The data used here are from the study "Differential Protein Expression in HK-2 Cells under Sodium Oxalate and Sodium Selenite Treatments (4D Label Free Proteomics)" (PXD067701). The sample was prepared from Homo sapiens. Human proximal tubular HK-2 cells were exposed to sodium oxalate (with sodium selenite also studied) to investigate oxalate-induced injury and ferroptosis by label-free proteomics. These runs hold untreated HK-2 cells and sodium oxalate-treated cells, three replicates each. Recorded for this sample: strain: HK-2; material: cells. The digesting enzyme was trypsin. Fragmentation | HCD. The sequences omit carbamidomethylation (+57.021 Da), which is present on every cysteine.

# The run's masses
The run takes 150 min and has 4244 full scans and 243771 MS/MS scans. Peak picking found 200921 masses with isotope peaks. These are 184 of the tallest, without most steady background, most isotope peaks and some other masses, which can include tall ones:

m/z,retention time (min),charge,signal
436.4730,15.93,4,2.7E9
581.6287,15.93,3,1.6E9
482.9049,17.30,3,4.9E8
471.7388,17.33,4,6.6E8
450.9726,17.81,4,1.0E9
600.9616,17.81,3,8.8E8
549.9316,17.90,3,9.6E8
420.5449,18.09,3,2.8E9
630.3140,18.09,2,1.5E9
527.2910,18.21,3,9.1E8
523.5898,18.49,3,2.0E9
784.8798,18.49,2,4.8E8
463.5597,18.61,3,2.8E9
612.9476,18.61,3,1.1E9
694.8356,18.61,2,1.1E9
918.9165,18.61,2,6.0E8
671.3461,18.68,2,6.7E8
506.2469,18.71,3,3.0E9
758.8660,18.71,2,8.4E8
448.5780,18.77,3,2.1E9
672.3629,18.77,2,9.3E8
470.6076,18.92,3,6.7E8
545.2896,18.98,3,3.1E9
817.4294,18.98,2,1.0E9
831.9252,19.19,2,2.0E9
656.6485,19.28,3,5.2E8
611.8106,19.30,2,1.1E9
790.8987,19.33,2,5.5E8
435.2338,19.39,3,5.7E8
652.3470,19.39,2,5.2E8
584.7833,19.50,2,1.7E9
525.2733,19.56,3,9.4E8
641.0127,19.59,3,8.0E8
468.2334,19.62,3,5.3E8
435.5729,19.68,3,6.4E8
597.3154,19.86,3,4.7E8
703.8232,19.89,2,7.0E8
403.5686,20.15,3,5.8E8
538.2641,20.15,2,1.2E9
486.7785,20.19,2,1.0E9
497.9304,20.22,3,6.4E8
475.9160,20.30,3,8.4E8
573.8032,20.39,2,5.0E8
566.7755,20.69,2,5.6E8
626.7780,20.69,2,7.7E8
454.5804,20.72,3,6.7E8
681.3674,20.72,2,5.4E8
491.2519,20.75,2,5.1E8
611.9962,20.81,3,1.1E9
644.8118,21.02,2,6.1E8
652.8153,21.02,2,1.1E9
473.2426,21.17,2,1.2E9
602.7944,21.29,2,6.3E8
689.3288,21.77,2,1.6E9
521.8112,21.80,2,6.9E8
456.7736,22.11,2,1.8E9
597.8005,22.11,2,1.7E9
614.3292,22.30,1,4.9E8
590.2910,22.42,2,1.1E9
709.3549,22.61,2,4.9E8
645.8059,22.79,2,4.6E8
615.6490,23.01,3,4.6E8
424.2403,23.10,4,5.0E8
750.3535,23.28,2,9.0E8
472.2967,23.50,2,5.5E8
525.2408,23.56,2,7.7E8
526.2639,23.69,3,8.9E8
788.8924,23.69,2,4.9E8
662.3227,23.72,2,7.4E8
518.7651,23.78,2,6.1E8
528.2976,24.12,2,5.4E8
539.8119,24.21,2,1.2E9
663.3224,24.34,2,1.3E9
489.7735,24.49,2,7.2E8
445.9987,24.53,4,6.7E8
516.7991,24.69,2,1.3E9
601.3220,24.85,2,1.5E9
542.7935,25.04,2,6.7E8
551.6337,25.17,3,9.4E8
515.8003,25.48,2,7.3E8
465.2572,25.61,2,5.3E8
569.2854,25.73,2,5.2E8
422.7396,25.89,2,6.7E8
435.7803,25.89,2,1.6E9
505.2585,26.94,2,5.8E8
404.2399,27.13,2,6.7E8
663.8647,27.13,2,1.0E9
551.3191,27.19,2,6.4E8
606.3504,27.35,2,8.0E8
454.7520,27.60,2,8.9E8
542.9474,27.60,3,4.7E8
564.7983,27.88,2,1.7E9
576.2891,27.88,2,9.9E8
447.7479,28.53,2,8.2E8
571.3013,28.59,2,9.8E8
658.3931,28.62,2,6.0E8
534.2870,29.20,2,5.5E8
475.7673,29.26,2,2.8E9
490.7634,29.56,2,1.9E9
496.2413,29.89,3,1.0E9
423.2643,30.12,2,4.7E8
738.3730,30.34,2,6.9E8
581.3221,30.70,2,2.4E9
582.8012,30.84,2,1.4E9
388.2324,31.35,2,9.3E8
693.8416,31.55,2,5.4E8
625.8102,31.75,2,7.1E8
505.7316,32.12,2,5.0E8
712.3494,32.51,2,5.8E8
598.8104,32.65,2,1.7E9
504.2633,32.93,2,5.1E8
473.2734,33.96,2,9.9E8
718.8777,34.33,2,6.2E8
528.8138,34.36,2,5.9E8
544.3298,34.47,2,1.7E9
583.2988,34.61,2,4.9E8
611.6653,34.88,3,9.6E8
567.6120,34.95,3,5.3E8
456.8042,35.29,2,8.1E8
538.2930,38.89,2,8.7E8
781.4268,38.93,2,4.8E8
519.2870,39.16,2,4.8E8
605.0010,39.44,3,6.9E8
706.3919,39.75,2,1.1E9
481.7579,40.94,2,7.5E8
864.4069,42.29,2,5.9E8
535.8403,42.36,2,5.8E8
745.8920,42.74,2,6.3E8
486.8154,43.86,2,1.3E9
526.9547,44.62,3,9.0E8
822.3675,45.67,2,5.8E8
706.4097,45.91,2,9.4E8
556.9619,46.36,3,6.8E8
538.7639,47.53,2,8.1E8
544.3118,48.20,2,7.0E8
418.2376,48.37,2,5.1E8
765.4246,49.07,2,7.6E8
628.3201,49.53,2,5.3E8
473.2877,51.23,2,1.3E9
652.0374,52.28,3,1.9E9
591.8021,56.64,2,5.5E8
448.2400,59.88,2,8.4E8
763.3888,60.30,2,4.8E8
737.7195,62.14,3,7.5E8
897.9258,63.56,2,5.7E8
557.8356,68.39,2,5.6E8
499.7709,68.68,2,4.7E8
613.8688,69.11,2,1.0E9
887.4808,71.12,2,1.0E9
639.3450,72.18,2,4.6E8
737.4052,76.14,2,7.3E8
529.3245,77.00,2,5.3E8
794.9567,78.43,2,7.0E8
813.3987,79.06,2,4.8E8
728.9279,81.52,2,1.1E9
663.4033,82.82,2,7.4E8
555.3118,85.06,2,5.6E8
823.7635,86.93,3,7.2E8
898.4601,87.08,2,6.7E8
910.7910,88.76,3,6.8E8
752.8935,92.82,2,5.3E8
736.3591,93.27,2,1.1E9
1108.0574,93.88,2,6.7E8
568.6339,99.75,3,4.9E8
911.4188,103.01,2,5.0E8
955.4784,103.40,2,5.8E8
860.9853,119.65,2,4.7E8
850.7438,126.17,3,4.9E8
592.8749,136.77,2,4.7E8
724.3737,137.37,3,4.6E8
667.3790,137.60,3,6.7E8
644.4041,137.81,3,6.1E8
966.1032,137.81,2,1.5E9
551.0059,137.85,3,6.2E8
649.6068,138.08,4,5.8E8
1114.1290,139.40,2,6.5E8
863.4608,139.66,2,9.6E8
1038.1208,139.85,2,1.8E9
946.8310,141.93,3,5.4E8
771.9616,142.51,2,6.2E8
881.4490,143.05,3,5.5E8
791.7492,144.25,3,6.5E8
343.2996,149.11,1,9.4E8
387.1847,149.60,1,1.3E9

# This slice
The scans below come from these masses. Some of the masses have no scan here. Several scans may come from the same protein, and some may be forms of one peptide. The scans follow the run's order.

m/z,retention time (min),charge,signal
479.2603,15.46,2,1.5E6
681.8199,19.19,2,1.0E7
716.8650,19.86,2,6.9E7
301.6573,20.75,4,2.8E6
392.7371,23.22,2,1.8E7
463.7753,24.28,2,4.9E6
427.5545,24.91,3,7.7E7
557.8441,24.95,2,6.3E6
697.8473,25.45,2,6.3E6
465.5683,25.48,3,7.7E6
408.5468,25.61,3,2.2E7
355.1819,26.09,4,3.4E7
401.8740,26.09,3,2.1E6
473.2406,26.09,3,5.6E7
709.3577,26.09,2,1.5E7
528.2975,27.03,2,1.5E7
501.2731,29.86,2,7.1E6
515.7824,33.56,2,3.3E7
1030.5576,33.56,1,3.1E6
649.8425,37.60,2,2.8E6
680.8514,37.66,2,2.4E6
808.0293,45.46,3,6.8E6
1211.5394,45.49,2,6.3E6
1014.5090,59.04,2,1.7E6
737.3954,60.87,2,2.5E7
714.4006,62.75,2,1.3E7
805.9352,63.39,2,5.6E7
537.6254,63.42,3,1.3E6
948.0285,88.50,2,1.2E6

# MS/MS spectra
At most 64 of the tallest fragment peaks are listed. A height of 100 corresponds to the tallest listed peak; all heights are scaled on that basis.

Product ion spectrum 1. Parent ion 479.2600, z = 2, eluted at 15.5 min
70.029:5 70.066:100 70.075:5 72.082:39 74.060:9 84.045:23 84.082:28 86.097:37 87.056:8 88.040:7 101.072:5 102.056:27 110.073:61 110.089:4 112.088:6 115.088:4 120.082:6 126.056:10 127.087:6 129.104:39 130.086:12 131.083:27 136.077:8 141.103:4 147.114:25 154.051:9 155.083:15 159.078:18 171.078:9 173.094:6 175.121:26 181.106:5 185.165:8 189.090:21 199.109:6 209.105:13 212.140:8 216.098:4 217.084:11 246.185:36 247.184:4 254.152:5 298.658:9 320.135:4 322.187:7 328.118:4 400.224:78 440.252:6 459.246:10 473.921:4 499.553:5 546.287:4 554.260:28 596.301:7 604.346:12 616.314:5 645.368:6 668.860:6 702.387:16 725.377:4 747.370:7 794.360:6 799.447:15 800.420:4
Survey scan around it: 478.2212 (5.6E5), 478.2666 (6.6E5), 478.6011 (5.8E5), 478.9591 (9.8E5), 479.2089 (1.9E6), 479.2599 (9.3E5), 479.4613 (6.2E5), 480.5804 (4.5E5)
Proposed peptides:
* SAPGVQGDVK, probability 0.99
Assigned peaks:
| m/z | ion |
|---|---|
| 70.066 | immonium P |
| 400.224 | y8++ |
| 72.082 | immonium V |
| 129.104 | y1-H2O |
| 246.185 | y2 |
| 554.260 | internal-PGVQGD |
| 84.082 | immonium K-NH3 |
| 131.083 | a2 |
| 147.114 | y1 |
| 84.045 | immonium Q-NH3 |
| 159.078 | b2 |
| 702.387 | y7 |
| 799.447 | y8 |
| 130.086 | y1-NH3 |
| 88.040 | immonium D |
| 645.368 | y6 |
| 101.072 | immonium Q |
| 254.152 | internal-PGV |
| 546.287 | y5 |

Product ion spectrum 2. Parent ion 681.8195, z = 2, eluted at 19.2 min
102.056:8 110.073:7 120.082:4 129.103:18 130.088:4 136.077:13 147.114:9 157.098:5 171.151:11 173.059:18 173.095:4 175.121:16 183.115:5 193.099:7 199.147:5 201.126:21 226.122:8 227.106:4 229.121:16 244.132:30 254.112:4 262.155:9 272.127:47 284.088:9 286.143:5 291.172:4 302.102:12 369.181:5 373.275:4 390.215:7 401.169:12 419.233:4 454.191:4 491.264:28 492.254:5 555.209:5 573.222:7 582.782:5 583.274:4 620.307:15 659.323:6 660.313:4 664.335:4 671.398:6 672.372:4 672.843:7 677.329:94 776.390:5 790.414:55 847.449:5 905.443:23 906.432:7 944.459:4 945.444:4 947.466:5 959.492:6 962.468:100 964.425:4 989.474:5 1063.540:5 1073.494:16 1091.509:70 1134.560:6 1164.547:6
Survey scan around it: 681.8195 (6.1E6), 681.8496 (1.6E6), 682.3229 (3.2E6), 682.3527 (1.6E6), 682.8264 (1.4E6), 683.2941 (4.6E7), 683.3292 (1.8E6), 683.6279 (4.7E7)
Proposed peptides:
* DGVEGDLGETQSR, probability 0.99
Assigned peaks:
| m/z | ion |
|---|---|
| 962.468 | y9 |
| 677.329 | y6 |
| 1091.509 | y10 |
| 790.414 | y7 |
| 272.127 | b3 |
| 244.132 | a3 |
| 491.264 | y4 |
| 905.443 | y8 |
| 201.126 | internal-VE-CO |
| 173.059 | b2 |
| 129.103 | internal-GV-CO |
| 1073.494 | y10-H2O |
| 229.121 | internal-VE |
| 175.121 | y1 |
| 620.307 | y5 |
| 302.102 | internal-EGD |
| 401.169 | b4 |
| 262.155 | y2 |
| 102.056 | immonium E |
| 573.222 | b6 |
| 390.215 | y3 |
| 659.323 | y6-H2O |
| 157.098 | internal-GV |
| 286.143 | internal-GVE |
| 555.209 | b6-H2O |
| 945.444 | y9-NH3 |
| 944.459 | y9-H2O |

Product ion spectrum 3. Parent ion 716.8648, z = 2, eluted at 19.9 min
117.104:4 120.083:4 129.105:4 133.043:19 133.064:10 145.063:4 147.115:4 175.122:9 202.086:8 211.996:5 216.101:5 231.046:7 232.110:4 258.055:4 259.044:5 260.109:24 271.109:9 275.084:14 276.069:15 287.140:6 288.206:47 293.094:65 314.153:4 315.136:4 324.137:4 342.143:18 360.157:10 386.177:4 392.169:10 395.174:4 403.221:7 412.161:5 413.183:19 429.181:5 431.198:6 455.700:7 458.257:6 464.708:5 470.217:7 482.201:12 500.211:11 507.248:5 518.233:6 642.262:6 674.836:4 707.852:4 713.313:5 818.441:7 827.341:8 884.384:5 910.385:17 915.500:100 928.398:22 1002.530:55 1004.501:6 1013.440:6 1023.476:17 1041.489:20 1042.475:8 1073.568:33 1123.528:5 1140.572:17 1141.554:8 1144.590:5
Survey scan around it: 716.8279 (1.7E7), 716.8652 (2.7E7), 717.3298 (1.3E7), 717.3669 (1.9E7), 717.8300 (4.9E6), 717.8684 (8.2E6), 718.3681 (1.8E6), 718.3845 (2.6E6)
Proposed peptides:
* SGSGAASPTGSAVDIR, probability 0.99
Assigned peaks:
| m/z | ion |
|---|---|
| 915.500 | y9 |
| 1002.530 | y10 |
| 288.206 | y2 |
| 1073.568 | y11 |
| 413.183 | b6-H2O |
| 342.143 | b5-H2O |
| 500.211 | b7-H2O |
| 360.157 | b5 |
| 175.122 | y1 |
| 271.109 | b4-H2O |
| 202.086 | internal-GSG |
| 818.441 | y8 |
| 518.233 | b7 |
| 458.257 | y9++ |
| 287.140 | internal-SGAA |
| 431.198 | b6 |
| 216.101 | internal-SGA |
| 1144.590 | y12 |
| 145.063 | b2 |
| 707.852 | prec-H2O++ |

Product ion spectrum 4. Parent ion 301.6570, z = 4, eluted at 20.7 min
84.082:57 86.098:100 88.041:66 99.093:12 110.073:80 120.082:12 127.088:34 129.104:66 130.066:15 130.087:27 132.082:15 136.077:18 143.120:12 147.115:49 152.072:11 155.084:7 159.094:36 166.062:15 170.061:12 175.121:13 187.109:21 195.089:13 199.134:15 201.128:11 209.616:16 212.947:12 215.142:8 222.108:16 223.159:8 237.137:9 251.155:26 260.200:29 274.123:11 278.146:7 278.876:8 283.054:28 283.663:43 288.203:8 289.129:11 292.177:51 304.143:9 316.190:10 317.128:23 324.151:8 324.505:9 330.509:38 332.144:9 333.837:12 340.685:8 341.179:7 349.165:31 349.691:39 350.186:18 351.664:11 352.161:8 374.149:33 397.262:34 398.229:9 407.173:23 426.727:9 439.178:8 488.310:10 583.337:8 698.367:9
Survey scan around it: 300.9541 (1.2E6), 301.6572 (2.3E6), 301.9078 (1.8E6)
Proposed peptides:
* DVHGPDWHLK, probability 0.99
Assigned peaks:
| m/z | ion |
|---|---|
| 86.098 | immonium L/I |
| 110.073 | immonium H |
| 129.104 | y1-H2O |
| 88.041 | a1 |
| 84.082 | immonium K-NH3 |
| 292.177 | y4++ |
| 147.115 | y1 |
| 283.663 | y4-NH3++ |
| 349.691 | y5++ |
| 330.509 | y8+++ |
| 159.094 | immonium W |
| 397.262 | y3 |
| 127.088 | internal-GP-CO |
| 260.200 | y2 |
| 130.087 | y1-NH3 |
| 251.155 | internal-HL |
| 407.173 | internal-HGPD |
| 187.109 | a2 |
| 199.134 | y3++ |
| 195.089 | internal-HG |
| 237.137 | internal-VH |
| 698.367 | y5 |
| 426.727 | y7++ |
| 439.178 | internal-DWH |
| 583.337 | y4 |
| 352.161 | b3 |
| 324.151 | internal-WH |
| 340.685 | y5-H2O++ |
| 223.159 | internal-HL-CO |
| 341.179 | y5-NH3++ |
| 155.084 | internal-GP |

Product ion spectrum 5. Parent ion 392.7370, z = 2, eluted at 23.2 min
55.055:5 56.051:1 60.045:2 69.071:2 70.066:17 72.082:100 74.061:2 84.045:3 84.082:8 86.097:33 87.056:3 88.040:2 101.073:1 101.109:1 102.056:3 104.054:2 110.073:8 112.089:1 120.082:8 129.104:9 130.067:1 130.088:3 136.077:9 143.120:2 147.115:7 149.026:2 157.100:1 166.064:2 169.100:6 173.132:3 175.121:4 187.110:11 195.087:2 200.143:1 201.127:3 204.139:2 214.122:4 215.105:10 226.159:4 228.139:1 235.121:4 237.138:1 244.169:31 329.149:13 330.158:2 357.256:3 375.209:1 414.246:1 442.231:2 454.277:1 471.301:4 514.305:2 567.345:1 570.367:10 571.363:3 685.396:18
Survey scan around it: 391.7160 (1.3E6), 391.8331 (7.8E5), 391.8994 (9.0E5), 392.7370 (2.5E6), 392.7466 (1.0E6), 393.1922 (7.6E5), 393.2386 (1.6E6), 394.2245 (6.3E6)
Proposed peptides:
* VDVNLPK, probability 0.99
Assigned peaks:
| m/z | ion |
|---|---|
| 72.082 | immonium V |
| 86.097 | immonium L/I |
| 244.169 | y2 |
| 685.396 | y6 |
| 70.066 | immonium P |
| 329.149 | internal-DVN |
| 187.110 | a2 |
| 215.105 | b2 |
| 570.367 | y5 |
| 129.104 | y1-H2O |
| 84.082 | immonium K-NH3 |
| 147.115 | y1 |
| 226.159 | y2-H2O |
| 214.122 | internal-VN |
| 471.301 | y4 |
| 130.088 | y1-NH3 |
| 357.256 | y3 |
| 87.056 | immonium N |
| 88.040 | immonium D |
| 200.143 | internal-NL-CO |
| 101.109 | immonium K |
| 228.139 | internal-NL |

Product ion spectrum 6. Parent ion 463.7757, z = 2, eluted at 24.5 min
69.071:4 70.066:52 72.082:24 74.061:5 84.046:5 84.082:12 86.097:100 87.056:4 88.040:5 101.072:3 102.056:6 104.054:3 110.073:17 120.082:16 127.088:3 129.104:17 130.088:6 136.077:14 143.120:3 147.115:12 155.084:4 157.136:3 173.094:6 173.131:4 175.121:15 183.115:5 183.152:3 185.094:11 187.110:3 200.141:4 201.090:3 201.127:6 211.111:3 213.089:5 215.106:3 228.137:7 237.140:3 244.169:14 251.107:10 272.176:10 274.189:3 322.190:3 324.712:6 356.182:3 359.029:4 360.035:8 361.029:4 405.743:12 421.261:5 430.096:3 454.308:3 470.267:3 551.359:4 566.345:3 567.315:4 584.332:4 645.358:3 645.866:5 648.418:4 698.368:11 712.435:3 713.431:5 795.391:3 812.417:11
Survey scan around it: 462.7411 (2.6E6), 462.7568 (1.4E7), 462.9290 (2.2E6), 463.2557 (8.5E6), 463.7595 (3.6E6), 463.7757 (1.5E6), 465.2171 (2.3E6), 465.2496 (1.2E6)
Proposed peptides: none found

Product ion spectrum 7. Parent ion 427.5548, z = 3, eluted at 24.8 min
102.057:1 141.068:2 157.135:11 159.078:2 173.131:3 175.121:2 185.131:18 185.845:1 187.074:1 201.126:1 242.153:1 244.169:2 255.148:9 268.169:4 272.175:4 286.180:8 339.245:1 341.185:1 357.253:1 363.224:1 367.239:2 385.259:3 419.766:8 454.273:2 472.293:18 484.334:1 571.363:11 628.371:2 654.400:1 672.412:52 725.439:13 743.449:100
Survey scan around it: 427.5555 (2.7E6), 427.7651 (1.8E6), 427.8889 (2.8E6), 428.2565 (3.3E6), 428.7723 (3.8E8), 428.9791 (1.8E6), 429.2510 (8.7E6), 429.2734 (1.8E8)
Proposed peptides:
* GEGPDVHMTLPK, probability 0.90
Assigned peaks:
| m/z | ion |
|---|---|
| 159.078 | a2 |
| 244.169 | y2 |
| 102.057 | immonium E |
| 187.074 | b2 |
| 357.253 | y3 |

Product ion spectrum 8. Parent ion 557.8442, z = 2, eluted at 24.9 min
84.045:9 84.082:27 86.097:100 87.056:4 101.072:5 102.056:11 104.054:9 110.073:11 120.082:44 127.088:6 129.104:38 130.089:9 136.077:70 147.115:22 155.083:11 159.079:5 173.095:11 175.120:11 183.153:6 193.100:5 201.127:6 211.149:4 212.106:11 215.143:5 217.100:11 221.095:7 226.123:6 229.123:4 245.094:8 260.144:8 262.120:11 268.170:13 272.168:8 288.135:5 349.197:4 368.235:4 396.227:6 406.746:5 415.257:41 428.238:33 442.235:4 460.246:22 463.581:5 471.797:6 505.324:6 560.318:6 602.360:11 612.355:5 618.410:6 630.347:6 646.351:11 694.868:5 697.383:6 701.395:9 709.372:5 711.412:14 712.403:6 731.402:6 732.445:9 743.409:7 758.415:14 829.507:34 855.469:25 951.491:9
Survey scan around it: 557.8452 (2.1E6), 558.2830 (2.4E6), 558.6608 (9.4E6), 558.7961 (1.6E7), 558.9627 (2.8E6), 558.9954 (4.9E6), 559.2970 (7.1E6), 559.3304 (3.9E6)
Proposed peptides:
* KLQVTMPGIK, probability 0.55
* something unlisted, probability 0.45
Assigned peaks:
| m/z | ion |
|---|---|
| 86.097 | immonium L/I |
| 428.238 | b8++ |
| 855.469 | b8 |
| 646.351 | y6 |
| 701.395 | b6 |
| 104.054 | immonium M |

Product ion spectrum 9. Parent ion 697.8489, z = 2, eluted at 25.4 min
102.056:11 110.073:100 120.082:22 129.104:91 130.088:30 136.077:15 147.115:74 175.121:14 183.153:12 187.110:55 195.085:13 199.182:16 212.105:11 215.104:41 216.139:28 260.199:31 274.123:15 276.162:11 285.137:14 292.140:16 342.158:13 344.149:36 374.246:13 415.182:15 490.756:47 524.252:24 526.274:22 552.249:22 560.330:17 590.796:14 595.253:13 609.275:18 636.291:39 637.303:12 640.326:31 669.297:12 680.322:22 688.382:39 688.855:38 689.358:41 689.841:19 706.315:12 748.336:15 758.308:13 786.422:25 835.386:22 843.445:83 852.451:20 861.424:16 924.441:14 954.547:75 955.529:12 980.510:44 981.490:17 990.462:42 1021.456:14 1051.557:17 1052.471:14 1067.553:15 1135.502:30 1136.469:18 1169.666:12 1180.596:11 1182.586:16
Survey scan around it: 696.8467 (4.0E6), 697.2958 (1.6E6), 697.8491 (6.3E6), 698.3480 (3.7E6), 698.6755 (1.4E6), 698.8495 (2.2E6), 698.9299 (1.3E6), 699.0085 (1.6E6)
Proposed peptides:
* DVEAHGPEWNLK, probability 0.99
Assigned peaks:
| m/z | ion |
|---|---|
| 110.073 | immonium H |
| 129.104 | y1-H2O |
| 843.445 | y7 |
| 147.115 | y1 |
| 187.110 | a2 |
| 490.756 | y8++ |
| 980.510 | y8 |
| 689.358 | y5 |
| 215.104 | b2 |
| 344.149 | b3 |
| 640.326 | y11++ |
| 260.199 | y2 |
| 130.088 | y1-NH3 |
| 1135.502 | b10 |
| 786.422 | y6 |
| 524.252 | a5 |
| 552.249 | b5 |
| 526.274 | y9++ |
| 609.275 | b6 |
| 560.330 | y4 |
| 1051.557 | y9 |
| 415.182 | b4 |
| 590.796 | y10++ |
| 1021.456 | b9 |
| 374.246 | y3 |
| 706.315 | b7 |
| 102.056 | immonium E |
| 1180.596 | y10 |

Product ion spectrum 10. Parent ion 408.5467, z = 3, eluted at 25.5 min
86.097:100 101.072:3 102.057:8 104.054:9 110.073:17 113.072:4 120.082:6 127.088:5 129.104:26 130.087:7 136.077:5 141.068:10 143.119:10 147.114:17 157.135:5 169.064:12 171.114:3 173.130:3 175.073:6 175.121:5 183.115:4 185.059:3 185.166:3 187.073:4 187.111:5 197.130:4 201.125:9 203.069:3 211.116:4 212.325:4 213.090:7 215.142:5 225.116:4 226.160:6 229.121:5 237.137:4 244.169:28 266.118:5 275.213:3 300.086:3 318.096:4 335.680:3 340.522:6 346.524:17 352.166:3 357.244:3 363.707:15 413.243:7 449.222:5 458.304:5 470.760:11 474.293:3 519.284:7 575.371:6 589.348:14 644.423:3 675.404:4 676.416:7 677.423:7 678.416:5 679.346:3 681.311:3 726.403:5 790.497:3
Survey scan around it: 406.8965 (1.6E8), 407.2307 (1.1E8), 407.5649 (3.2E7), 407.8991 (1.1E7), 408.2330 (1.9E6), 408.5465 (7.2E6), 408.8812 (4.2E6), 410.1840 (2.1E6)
Proposed peptides:
* EGPDVHMTLPK, probability 0.99
Assigned peaks:
| m/z | ion |
|---|---|
| 86.097 | immonium L/I |
| 244.169 | y2 |
| 129.104 | y1-H2O |
| 147.114 | y1 |
| 346.524 | y9+++ |
| 110.073 | immonium H |
| 363.707 | y6++ |
| 589.348 | y5 |
| 169.064 | b2-H2O |
| 470.760 | y8++ |
| 104.054 | immonium M |
| 102.057 | a1 |
| 130.087 | y1-NH3 |
| 519.284 | y9++ |
| 213.090 | internal-PD |
| 413.243 | y7++ |
| 226.160 | y2-H2O |
| 458.304 | y4 |
| 449.222 | internal-PDVH |
| 215.142 | internal-TL |
| 266.118 | b3-H2O |
| 726.403 | y6 |
| 197.130 | internal-TL-H2O |
| 237.137 | internal-VH |
| 187.073 | b2 |
| 681.311 | internal-PDVHMT |
| 352.166 | internal-DVH |

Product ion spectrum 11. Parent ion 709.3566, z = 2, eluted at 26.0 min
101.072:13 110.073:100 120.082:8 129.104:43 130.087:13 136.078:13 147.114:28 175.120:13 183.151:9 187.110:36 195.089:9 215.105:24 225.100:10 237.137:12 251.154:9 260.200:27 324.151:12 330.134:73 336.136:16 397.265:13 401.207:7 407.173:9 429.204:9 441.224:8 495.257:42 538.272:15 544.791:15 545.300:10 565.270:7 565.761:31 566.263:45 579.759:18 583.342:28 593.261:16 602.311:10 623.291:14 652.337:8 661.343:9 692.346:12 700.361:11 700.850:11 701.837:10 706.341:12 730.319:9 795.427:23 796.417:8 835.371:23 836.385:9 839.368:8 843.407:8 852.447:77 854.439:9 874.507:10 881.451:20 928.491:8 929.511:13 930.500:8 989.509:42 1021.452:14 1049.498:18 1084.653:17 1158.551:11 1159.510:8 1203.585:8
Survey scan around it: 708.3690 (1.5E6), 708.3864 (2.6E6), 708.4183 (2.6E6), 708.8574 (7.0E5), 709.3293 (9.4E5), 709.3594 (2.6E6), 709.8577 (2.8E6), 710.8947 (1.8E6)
Compared with scan 4, this peptide measures about 214.10 Da heavier. Recurring here: scan 4's y1, y2, y3 and y4. Shifted by that mass: scan 4's b3 to 566.263 (b5 here).
Proposed peptides:
* DVDVHGPDWHLK, probability 0.99
Assigned peaks:
| m/z | ion |
|---|---|
| 110.073 | immonium H |
| 852.447 | y7 |
| 330.134 | b3 |
| 566.263 | b5 |
| 129.104 | y1-H2O |
| 495.257 | y8++ |
| 989.509 | y8 |
| 187.110 | a2 |
| 583.342 | y4 |
| 147.114 | y1 |
| 260.200 | y2 |
| 215.105 | b2 |
| 795.427 | y6 |
| 835.371 | b8 |
| 579.759 | b10++ |
| 538.272 | a5 |
| 544.791 | y9++ |
| 623.291 | b6 |
| 1021.452 | b9 |
| 397.265 | y3 |
| 130.087 | y1-NH3 |
| 237.137 | internal-VH |
| 324.151 | internal-WH |
| 602.311 | y10++ |
| 407.173 | internal-HGPD |
| 429.204 | b4 |
| 251.154 | internal-HL |
| 195.089 | internal-HG |
| 401.207 | a4 |

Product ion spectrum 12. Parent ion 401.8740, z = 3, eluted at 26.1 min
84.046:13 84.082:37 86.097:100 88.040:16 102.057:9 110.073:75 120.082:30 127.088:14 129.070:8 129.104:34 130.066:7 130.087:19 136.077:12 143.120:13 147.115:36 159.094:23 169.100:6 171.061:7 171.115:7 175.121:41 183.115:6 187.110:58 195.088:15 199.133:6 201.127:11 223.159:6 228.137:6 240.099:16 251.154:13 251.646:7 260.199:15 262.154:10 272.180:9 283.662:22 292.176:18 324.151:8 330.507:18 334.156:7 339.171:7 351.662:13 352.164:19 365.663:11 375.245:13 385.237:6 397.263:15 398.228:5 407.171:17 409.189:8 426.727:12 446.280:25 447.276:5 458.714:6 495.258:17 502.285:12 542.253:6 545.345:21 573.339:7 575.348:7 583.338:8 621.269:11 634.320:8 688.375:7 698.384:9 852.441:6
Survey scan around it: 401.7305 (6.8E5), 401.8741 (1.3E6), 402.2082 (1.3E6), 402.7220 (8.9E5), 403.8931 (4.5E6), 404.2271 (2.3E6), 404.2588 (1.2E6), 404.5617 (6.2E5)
Same neutral mass as scan 4, at another charge, but 5 min later. The peaks in common include scan 4's y1, y2, y3, y3++, y4, y4++, y7++ and y8+++.
Proposed peptides:
* DVHGPDWHLK, probability 0.99
Assigned peaks:
| m/z | ion |
|---|---|
| 86.097 | immonium L/I |
| 110.073 | immonium H |
| 187.110 | a2 |
| 84.082 | immonium K-NH3 |
| 147.115 | y1 |
| 129.104 | y1-H2O |
| 159.094 | immonium W |
| 283.662 | y4-NH3++ |
| 130.087 | y1-NH3 |
| 352.164 | b3 |
| 330.507 | y8+++ |
| 292.176 | y4++ |
| 495.258 | y8++ |
| 407.171 | internal-HGPD |
| 88.040 | a1 |
| 260.199 | y2 |
| 195.088 | internal-HG |
| 397.263 | y3 |
| 251.154 | internal-HL |
| 426.727 | y7++ |
| 621.269 | b6 |
| 324.151 | internal-WH |
| 583.338 | y4 |
| 409.189 | b4 |
| 334.156 | b3-H2O |
| 852.441 | y7 |
| 199.133 | y3++ |
| 223.159 | internal-HL-CO |

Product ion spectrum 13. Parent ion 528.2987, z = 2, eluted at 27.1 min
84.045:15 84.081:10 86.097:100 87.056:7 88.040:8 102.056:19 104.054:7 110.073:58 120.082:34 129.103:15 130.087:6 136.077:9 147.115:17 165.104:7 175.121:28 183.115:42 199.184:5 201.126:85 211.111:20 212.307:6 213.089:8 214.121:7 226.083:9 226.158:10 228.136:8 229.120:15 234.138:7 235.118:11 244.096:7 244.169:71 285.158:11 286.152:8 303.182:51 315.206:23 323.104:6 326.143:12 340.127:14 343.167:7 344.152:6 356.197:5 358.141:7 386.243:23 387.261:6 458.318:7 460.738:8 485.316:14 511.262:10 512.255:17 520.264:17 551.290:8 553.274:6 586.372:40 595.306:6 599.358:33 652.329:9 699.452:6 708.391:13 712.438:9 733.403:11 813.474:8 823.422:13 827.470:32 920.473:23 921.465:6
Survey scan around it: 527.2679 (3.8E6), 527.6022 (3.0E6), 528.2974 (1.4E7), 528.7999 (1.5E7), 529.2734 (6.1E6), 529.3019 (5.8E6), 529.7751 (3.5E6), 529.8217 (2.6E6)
Proposed peptides:
* EVDLNVAAPK, probability 0.99
Assigned peaks:
| m/z | ion |
|---|---|
| 86.097 | immonium L/I |
| 201.126 | a2 |
| 244.169 | y2 |
| 599.358 | y6 |
| 827.470 | y8 |
| 386.243 | y4 |
| 315.206 | y3 |
| 211.111 | b2-H2O |
| 102.056 | a1 |
| 147.115 | y1 |
| 229.120 | b2 |
| 129.103 | y1-H2O |
| 84.045 | immonium E-H2O |
| 485.316 | y5 |
| 326.143 | b3-H2O |
| 285.158 | internal-NVA |
| 226.158 | y2-H2O |
| 84.081 | immonium K-NH3 |
| 652.329 | b6-H2O |
| 712.438 | y7 |
| 228.136 | internal-LN |
| 88.040 | immonium D |
| 343.167 | internal-DLN |
| 87.056 | immonium N |
| 214.121 | internal-NV |
| 130.087 | y1-NH3 |
| 553.274 | b5-H2O |
| 344.152 | b3 |
| 356.197 | internal-NVAA |

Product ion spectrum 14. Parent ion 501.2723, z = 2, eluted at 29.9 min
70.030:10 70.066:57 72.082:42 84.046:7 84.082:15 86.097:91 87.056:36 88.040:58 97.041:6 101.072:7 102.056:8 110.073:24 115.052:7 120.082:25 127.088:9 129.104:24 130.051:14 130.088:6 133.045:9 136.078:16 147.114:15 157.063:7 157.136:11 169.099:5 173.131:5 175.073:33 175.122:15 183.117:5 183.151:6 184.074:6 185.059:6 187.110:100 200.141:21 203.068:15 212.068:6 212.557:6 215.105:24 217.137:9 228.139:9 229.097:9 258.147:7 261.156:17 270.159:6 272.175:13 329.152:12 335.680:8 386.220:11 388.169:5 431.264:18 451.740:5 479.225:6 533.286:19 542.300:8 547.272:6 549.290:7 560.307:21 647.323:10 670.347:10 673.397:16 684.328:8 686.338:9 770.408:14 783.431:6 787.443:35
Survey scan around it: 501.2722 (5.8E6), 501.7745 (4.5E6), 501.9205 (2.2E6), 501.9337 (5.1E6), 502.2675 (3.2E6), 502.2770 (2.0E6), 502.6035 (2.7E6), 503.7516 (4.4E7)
Proposed peptides:
* DVNLEGLGGK, probability 0.99
Assigned peaks:
| m/z | ion |
|---|---|
| 187.110 | a2 |
| 86.097 | immonium L/I |
| 88.040 | a1 |
| 72.082 | immonium V |
| 87.056 | immonium N |
| 787.443 | y8 |
| 215.105 | b2 |
| 129.104 | y1-H2O |
| 200.141 | internal-NL-CO |
| 560.307 | y6 |
| 431.264 | y5 |
| 261.156 | y3 |
| 673.397 | y7 |
| 147.114 | y1 |
| 84.082 | immonium K-NH3 |
| 770.408 | y8-NH3 |
| 329.152 | b3 |
| 228.139 | internal-NL |
| 102.056 | immonium E |
| 542.300 | y6-H2O |
| 84.046 | immonium E-H2O |
| 115.052 | internal-GG |
| 130.088 | y1-NH3 |

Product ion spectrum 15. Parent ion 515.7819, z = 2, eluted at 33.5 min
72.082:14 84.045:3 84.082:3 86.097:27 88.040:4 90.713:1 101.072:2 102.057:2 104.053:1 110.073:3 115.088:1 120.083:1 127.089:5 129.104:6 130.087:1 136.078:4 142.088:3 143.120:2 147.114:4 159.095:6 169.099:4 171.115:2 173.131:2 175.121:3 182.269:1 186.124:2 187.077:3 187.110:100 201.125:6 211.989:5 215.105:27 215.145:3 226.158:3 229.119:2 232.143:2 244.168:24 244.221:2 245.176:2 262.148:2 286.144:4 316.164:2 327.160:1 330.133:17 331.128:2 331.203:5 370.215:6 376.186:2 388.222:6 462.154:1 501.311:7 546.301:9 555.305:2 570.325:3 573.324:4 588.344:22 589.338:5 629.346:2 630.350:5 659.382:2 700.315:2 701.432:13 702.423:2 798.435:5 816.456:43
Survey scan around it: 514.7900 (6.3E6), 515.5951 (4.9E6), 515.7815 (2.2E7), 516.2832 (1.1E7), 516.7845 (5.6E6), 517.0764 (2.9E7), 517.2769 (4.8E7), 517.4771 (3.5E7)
Proposed peptides:
* DVDLSLGSPK, probability 0.99
Assigned peaks:
| m/z | ion |
|---|---|
| 187.110 | a2 |
| 816.456 | y8 |
| 215.105 | b2 |
| 86.097 | immonium L/I |
| 244.168 | y2 |
| 588.344 | y6 |
| 330.133 | b3 |
| 72.082 | immonium V |
| 701.432 | y7 |
| 501.311 | y5 |
| 201.125 | internal-LS |
| 388.222 | y4 |
| 370.215 | y4-H2O |
| 129.104 | y1-H2O |
| 331.203 | y3 |
| 798.435 | y8-H2O |
| 147.114 | y1 |
| 88.040 | a1 |
| 570.325 | y6-H2O |
| 84.082 | immonium K-NH3 |
| 226.158 | y2-H2O |
| 229.119 | internal-DL |
| 143.120 | internal-LG-CO |
| 171.115 | internal-LG |
| 173.131 | internal-LS-CO |
| 130.087 | y1-NH3 |

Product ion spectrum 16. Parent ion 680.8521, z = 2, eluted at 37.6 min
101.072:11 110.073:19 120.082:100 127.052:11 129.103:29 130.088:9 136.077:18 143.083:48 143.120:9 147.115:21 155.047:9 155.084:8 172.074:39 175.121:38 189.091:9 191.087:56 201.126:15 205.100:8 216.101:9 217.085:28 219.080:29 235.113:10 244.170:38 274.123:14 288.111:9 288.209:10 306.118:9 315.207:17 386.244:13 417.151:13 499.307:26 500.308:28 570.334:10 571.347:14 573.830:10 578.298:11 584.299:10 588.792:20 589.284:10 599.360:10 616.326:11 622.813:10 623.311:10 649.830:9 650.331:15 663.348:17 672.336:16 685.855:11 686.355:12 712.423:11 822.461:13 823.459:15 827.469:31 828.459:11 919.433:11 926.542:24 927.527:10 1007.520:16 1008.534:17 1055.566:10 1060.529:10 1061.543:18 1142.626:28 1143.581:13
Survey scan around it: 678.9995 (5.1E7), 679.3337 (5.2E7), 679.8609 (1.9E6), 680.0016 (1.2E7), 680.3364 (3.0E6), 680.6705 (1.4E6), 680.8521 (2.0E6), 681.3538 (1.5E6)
Against scan 13, this peptide measures about 305.11 Da heavier. Shared peaks include scan 13's y1, y2, y3, y4, y6 and y8.
Proposed peptides:
* SMSEVDLNVAAPK, probability 0.99
Assigned peaks:
| m/z | ion |
|---|---|
| 191.087 | a2 |
| 244.170 | y2 |
| 827.469 | y8 |
| 129.103 | y1-H2O |
| 219.080 | b2 |
| 1142.626 | y11 |
| 926.542 | y9 |
| 147.115 | y1 |
| 315.207 | y3 |
| 672.336 | prec-NH3++ |
| 386.244 | y4 |
| 417.151 | b4-H2O |
| 1055.566 | y10 |
| 599.360 | y6 |
| 130.088 | y1-NH3 |
| 306.118 | b3 |

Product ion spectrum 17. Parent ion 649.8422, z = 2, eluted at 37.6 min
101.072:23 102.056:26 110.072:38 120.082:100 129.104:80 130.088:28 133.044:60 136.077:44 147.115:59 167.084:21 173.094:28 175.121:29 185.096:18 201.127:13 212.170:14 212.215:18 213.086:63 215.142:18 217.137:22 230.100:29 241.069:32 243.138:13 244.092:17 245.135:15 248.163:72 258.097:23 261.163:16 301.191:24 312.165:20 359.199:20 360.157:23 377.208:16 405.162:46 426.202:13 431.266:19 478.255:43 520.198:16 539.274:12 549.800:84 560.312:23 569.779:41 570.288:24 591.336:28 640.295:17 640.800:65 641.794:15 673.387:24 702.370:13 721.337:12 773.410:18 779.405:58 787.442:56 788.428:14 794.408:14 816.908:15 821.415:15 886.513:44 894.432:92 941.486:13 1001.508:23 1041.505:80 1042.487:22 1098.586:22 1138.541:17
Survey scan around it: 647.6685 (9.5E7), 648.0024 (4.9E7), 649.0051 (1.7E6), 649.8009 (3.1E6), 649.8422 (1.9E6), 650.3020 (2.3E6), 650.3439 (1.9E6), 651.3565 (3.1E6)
Relative to scan 14, the neutral mass is about 297.14 Da heavier. The peaks in common include that scan's y1, y3, y5, y6, y7 and y8.
Proposed peptides:
* EAPDVNLEGLGGK, probability 0.99
Assigned peaks:
| m/z | ion |
|---|---|
| 549.800 | y11++ |
| 129.104 | y1-H2O |
| 147.115 | y1 |
| 787.442 | y8 |
| 886.513 | y9 |
| 173.094 | a2 |
| 130.088 | y1-NH3 |
| 102.056 | a1 |
| 673.387 | y7 |
| 560.312 | y6 |
| 1098.586 | y11 |
| 431.266 | y5 |
| 261.163 | y3 |
| 426.202 | internal-PDVN |

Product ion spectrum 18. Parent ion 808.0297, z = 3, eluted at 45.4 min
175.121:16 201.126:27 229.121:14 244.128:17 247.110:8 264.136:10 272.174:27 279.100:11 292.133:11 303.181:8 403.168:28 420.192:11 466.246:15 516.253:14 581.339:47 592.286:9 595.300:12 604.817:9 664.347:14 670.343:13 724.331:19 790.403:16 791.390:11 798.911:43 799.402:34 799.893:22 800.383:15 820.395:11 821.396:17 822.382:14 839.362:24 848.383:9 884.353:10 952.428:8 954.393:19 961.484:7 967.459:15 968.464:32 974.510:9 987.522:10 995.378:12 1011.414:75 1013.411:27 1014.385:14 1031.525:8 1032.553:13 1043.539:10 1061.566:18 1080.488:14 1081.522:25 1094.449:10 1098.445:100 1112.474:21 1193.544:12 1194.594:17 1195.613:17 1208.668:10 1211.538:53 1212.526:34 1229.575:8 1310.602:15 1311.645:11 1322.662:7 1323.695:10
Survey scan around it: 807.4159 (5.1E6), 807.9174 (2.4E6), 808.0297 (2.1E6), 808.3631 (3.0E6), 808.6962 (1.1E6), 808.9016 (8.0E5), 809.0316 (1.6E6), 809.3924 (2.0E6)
Proposed peptides:
* EVFSSCSSEVVLSGDDEEYQR, probability 0.99
Assigned peaks:
| m/z | ion |
|---|---|
| 1098.445 | y9 |
| 1011.414 | y8 |
| 1211.538 | b11 |
| 201.126 | a2 |
| 839.362 | y6 |
| 1112.474 | b10 |
| 954.393 | y7 |
| 724.331 | y5 |
| 175.121 | y1 |
| 1310.602 | y11 |
| 466.246 | y3 |
| 229.121 | b2 |
| 884.353 | b8 |
| 1094.449 | b10-H2O |
| 848.383 | y15-NH3++ |
| 303.181 | y2 |

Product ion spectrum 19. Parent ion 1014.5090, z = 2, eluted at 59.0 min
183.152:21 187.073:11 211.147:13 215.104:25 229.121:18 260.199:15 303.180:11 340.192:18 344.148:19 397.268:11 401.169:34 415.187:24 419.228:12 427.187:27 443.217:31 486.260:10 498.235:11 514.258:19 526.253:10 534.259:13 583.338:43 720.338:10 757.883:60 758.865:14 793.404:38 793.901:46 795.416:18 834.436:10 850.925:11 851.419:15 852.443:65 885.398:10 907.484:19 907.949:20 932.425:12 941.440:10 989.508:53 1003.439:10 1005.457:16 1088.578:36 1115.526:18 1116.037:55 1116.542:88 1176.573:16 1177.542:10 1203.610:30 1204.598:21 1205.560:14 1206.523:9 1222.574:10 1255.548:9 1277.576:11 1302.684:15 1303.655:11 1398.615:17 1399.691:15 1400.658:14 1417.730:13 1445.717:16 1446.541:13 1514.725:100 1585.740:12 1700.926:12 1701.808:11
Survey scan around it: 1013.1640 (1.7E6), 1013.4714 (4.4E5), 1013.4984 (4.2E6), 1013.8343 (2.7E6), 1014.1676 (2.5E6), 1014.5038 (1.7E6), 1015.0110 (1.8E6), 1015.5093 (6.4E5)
Relative to scan 11, this peptide measures about 610.30 Da heavier. Shared peaks include that scan's y2, y3, y4, y6, y7 and y8. Moved by the same mass: that scan's b5 to 1176.573 (b11 here).
Proposed peptides:
* VDIDAPDVDVHGPDWHLK, probability 0.99
Assigned peaks:
| m/z | ion |
|---|---|
| 1514.725 | y13 |
| 852.443 | y7 |
| 757.883 | y13++ |
| 989.508 | y8 |
| 793.901 | y14++ iso1 |
| 583.338 | y4 |
| 793.404 | y14++ |
| 1088.578 | y9 |
| 443.217 | b4 |
| 1203.610 | y10 |
| 427.187 | internal-PDVD |
| 215.104 | b2 |
| 415.187 | internal-DIDA |
| 514.258 | b5 |
| 344.148 | internal-DID |
| 795.416 | y6 |
| 229.121 | internal-DI |
| 1176.573 | b11 |
| 1302.684 | y11 |
| 1399.691 | y12-H2O |
| 260.199 | y2 |
| 1400.658 | y12-NH3 |
| 932.425 | b17-H2O++ |
| 850.925 | y15++ |
| 397.268 | y3 |
| 187.073 | internal-DA |
| 834.436 | y7-H2O |
| 941.440 | b17++ |
| 526.253 | internal-PDVDV |
| 486.260 | a5 |

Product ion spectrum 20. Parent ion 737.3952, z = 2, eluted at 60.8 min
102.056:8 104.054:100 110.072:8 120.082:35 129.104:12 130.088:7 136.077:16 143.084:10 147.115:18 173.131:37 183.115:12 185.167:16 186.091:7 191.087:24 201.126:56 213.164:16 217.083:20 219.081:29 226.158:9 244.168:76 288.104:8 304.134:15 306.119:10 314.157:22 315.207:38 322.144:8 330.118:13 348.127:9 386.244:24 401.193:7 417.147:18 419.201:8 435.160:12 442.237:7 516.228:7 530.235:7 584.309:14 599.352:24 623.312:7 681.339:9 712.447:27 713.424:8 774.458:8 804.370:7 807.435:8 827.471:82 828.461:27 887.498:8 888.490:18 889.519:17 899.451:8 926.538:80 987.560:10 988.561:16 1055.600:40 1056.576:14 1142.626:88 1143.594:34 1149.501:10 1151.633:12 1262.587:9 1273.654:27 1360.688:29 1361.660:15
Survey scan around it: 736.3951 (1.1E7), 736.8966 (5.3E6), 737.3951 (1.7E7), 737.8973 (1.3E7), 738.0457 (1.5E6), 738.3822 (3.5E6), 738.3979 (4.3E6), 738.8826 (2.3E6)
Against scan 16, this peptide measures about 113.09 Da heavier. Recurring here: that scan's y1, y2, y3, y4, y6, y8, y9 and y11. Shifted by that mass: scan 16's b3 to 419.201 (b4 here).
Proposed peptides:
* ISMSEVDLNVAAPK, probability 0.99
Assigned peaks:
| m/z | ion |
|---|---|
| 104.054 | immonium M |
| 1142.626 | y11 |
| 827.471 | y8 |
| 926.538 | y9 |
| 244.168 | y2 |
| 201.126 | b2 |
| 1055.600 | y10 |
| 315.207 | y3 |
| 173.131 | a2 |
| 1360.688 | y13 |
| 219.081 | internal-SM |
| 1273.654 | y12 |
| 712.447 | y7 |
| 386.244 | y4 |
| 599.352 | y6 |
| 191.087 | internal-SM-CO |
| 314.157 | b3-H2O |
| 217.083 | internal-SE |
| 147.115 | y1 |
| 330.118 | internal-MSE-H2O |
| 183.115 | b2-H2O |
| 129.104 | y1-H2O |
| 435.160 | internal-SMSE |
| 143.084 | internal-AA |
| 348.127 | internal-MSE |
| 226.158 | y2-H2O |
| 419.201 | b4 |
| 102.056 | immonium E |
| 442.237 | internal-VDLN |
| 130.088 | y1-NH3 |
| 401.193 | b4-H2O |
| 530.235 | b5-H2O |

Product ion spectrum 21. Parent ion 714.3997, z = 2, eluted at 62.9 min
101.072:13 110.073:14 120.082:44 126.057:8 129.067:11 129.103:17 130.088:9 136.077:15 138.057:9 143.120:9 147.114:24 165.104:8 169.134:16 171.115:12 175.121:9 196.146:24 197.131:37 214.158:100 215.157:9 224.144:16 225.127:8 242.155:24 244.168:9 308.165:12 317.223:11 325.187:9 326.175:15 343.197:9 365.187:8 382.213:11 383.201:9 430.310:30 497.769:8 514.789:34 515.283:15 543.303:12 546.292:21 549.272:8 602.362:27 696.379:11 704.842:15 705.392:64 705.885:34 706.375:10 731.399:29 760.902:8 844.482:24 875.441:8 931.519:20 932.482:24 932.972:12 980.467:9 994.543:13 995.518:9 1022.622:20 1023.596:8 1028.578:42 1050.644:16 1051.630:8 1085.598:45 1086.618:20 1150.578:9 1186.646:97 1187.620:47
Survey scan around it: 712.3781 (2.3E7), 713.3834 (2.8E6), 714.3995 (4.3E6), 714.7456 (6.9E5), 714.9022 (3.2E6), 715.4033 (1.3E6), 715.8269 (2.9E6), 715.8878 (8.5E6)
Proposed peptides:
* QITGPSLEGDLGLK, probability 0.99
Assigned peaks:
| m/z | ion |
|---|---|
| 214.158 | a2 |
| 1186.646 | y12 |
| 705.392 | prec-H2O++ |
| 1085.598 | y11 |
| 1028.578 | y10 |
| 514.789 | y10++ |
| 705.885 | prec-NH3++ |
| 430.310 | y4 |
| 731.399 | y7 |
| 602.362 | y6 |
| 242.155 | b2 |
| 844.482 | y8 |
| 147.114 | y1 |
| 931.519 | y9 |
| 129.103 | y1-H2O |
| 224.144 | b2-H2O |
| 326.175 | b3-NH3 |
| 101.072 | a1 |
| 171.115 | internal-LG |
| 543.303 | y11++ |
| 317.223 | y3 |
| 382.213 | b4-H2O |
| 1150.578 | b12-H2O |
| 143.120 | internal-LG-CO |
| 325.187 | b3-H2O |
| 980.467 | b10-H2O |
| 383.201 | b4-NH3 |
| 343.197 | b3 |
| 130.088 | y1-NH3 |
| 225.127 | b2-NH3 |

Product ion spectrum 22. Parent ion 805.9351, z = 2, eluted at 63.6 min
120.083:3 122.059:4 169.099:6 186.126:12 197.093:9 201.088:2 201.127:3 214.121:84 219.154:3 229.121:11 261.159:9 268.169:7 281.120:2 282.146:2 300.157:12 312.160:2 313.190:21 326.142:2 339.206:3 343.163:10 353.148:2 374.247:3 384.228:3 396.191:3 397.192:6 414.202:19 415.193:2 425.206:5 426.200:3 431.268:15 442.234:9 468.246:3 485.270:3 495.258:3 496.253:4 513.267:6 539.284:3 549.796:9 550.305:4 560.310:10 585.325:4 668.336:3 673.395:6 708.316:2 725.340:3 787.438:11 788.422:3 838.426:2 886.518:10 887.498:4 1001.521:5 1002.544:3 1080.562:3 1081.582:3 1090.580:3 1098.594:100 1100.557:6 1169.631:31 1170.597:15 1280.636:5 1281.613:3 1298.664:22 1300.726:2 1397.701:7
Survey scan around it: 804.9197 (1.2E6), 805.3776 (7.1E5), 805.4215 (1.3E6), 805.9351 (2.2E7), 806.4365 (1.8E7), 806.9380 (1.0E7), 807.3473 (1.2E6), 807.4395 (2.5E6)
Compared with scan 17, the neutral mass is about 312.19 Da heavier. Shared peaks include that scan's y3, y5, y6, y7, y8, y9, y11 and y11++.
Proposed peptides:
* VNVEAPDVNLEGLGGK, probability 0.99
Assigned peaks:
| m/z | ion |
|---|---|
| 1098.594 | y11 |
| 214.121 | b2 |
| 1169.631 | y12 |
| 1298.664 | y13 |
| 313.190 | b3 |
| 414.202 | internal-NVEA |
| 431.268 | y5 |
| 186.126 | a2 |
| 300.157 | internal-VEA |
| 787.438 | y8 |
| 229.121 | internal-VE |
| 343.163 | internal-NVE |
| 886.518 | y9 |
| 560.310 | y6 |
| 549.796 | y11++ |
| 197.093 | b2-NH3 |
| 261.159 | y3 |
| 442.234 | b4 |
| 673.395 | y7 |
| 513.267 | b5 |
| 169.099 | internal-AP |
| 1280.636 | y13-H2O |
| 425.206 | b4-NH3 |
| 1001.521 | y10 |
| 585.325 | y12++ |
| 496.253 | b5-NH3 |
| 426.200 | internal-PDVN |
| 1081.582 | y11-NH3 |
| 668.336 | internal-PDVNLE |
| 201.127 | internal-VE-CO |
| 725.340 | b7 |
| 495.258 | b5-H2O |
| 539.284 | internal-PDVNL |
| 374.247 | y4 |
| 1080.562 | y11-H2O |
| 201.088 | internal-EA |
| 312.160 | internal-PDV |
| 282.146 | internal-VEA-H2O |
| 708.316 | b7-NH3 |

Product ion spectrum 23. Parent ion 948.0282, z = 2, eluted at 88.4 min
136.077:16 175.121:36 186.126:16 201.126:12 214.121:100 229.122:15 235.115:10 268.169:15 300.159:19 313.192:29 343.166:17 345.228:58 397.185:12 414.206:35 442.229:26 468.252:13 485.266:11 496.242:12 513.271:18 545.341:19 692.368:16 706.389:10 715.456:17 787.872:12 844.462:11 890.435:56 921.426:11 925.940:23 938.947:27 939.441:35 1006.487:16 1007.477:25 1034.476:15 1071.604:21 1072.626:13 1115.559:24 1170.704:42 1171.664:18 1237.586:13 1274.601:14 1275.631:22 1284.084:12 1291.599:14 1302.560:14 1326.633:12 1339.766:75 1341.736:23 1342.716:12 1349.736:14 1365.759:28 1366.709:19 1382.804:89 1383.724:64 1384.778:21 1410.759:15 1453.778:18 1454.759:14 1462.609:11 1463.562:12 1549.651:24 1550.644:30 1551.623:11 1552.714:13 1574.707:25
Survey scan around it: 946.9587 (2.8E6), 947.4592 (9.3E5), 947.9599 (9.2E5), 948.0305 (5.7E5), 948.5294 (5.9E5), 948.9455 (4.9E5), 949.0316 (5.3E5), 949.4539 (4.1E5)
Against scan 22, this peptide measures about 284.19 Da heavier. Recurring here: scan 22's b2, b3, b4 and b5. Shifted by that mass: that scan's y3 to 545.341 (y5 here), y5 to 715.456 (y7 here), y8 to 1071.604 (y10 here), y9 to 1170.704 (y11 here).
Proposed peptides:
* VNVEAPDVNLEGLGGKLK[Carbamyl], probability 0.60
* VNVEAPDVNLEGLGGK[Carbamyl]LK, probability 0.30
Positional isomers that this scan does not fully resolve.
Assigned peaks (first sequence):
| m/z | ion |
|---|---|
| 214.121 | b2 |
| 1170.704 | y11 |
| 313.192 | b3 |
| 1365.759 | y13-NH3 |
| 442.229 | b4 |
| 1071.604 | y10 |
| 545.341 | y5 |
| 300.159 | internal-VEA |
| 513.271 | b5 |
| 1453.778 | y14 |
| 715.456 | y7 |
| 343.166 | internal-NVE |
| 186.126 | a2 |
| 1237.586 | b12 |
| 496.242 | b5-NH3 |
| 921.426 | b9-NH3 |
| 844.462 | b17-H2O++ |

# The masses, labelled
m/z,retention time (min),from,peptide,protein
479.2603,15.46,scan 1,SAPGVQGDVK,AHNAK
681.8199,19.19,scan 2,DGVEGDLGETQSR,AHNAK
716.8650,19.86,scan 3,SGSGAASPTGSAVDIR,AHNAK
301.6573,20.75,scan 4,DVHGPDWHLK,AHNAK
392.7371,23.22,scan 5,VDVNLPK,AHNAK
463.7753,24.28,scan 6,not assigned,-
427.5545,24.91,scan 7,GEGPDVHMTLPK,AHNAK
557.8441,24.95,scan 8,KLQVTMPGIK (uncertain),"AHNAK, if the peptide is right"
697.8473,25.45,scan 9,DVEAHGPEWNLK,AHNAK
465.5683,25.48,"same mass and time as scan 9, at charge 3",DVEAHGPEWNLK,AHNAK
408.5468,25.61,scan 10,EGPDVHMTLPK,AHNAK
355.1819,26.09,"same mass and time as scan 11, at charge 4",DVDVHGPDWHLK,AHNAK
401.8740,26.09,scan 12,DVHGPDWHLK,AHNAK
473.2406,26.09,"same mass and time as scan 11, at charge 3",DVDVHGPDWHLK,AHNAK
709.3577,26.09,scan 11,DVDVHGPDWHLK,AHNAK
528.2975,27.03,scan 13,EVDLNVAAPK,AHNAK
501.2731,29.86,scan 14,DVNLEGLGGK,AHNAK
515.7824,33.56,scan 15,DVDLSLGSPK,AHNAK
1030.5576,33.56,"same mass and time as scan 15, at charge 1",DVDLSLGSPK,AHNAK
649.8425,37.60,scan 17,EAPDVNLEGLGGK,AHNAK
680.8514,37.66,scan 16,SMSEVDLNVAAPK,AHNAK
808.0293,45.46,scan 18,EVFSSCSSEVVLSGDDEEYQR,AHNAK
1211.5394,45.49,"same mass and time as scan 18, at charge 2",EVFSSCSSEVVLSGDDEEYQR,AHNAK
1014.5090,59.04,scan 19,VDIDAPDVDVHGPDWHLK,AHNAK
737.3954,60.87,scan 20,ISMSEVDLNVAAPK,AHNAK
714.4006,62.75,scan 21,QITGPSLEGDLGLK,AHNAK
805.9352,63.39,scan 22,VNVEAPDVNLEGLGGK,AHNAK
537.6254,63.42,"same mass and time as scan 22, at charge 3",VNVEAPDVNLEGLGGK,AHNAK
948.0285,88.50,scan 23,VNVEAPDVNLEGLGGKLK[Carbamyl] (site uncertain),AHNAK

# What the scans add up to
- Scans 1, 2, 3, 4, 5, 7, 9, 10, 11, 12, 13, 14, 15, 16, 17, 18, 19, 20, 21, 22 and 23: 20 peptides of Neuroblast differentiation-associated protein AHNAK (AHNAK, Q09666). These scans cover residues 103-123, 137-149, 210-225, 374-387, 504-513, 521-530, 569-582, 616-627, 643-654, 664-681, 731-748 and 769-775 of its 5890 residues. Scan 8 may belong here too.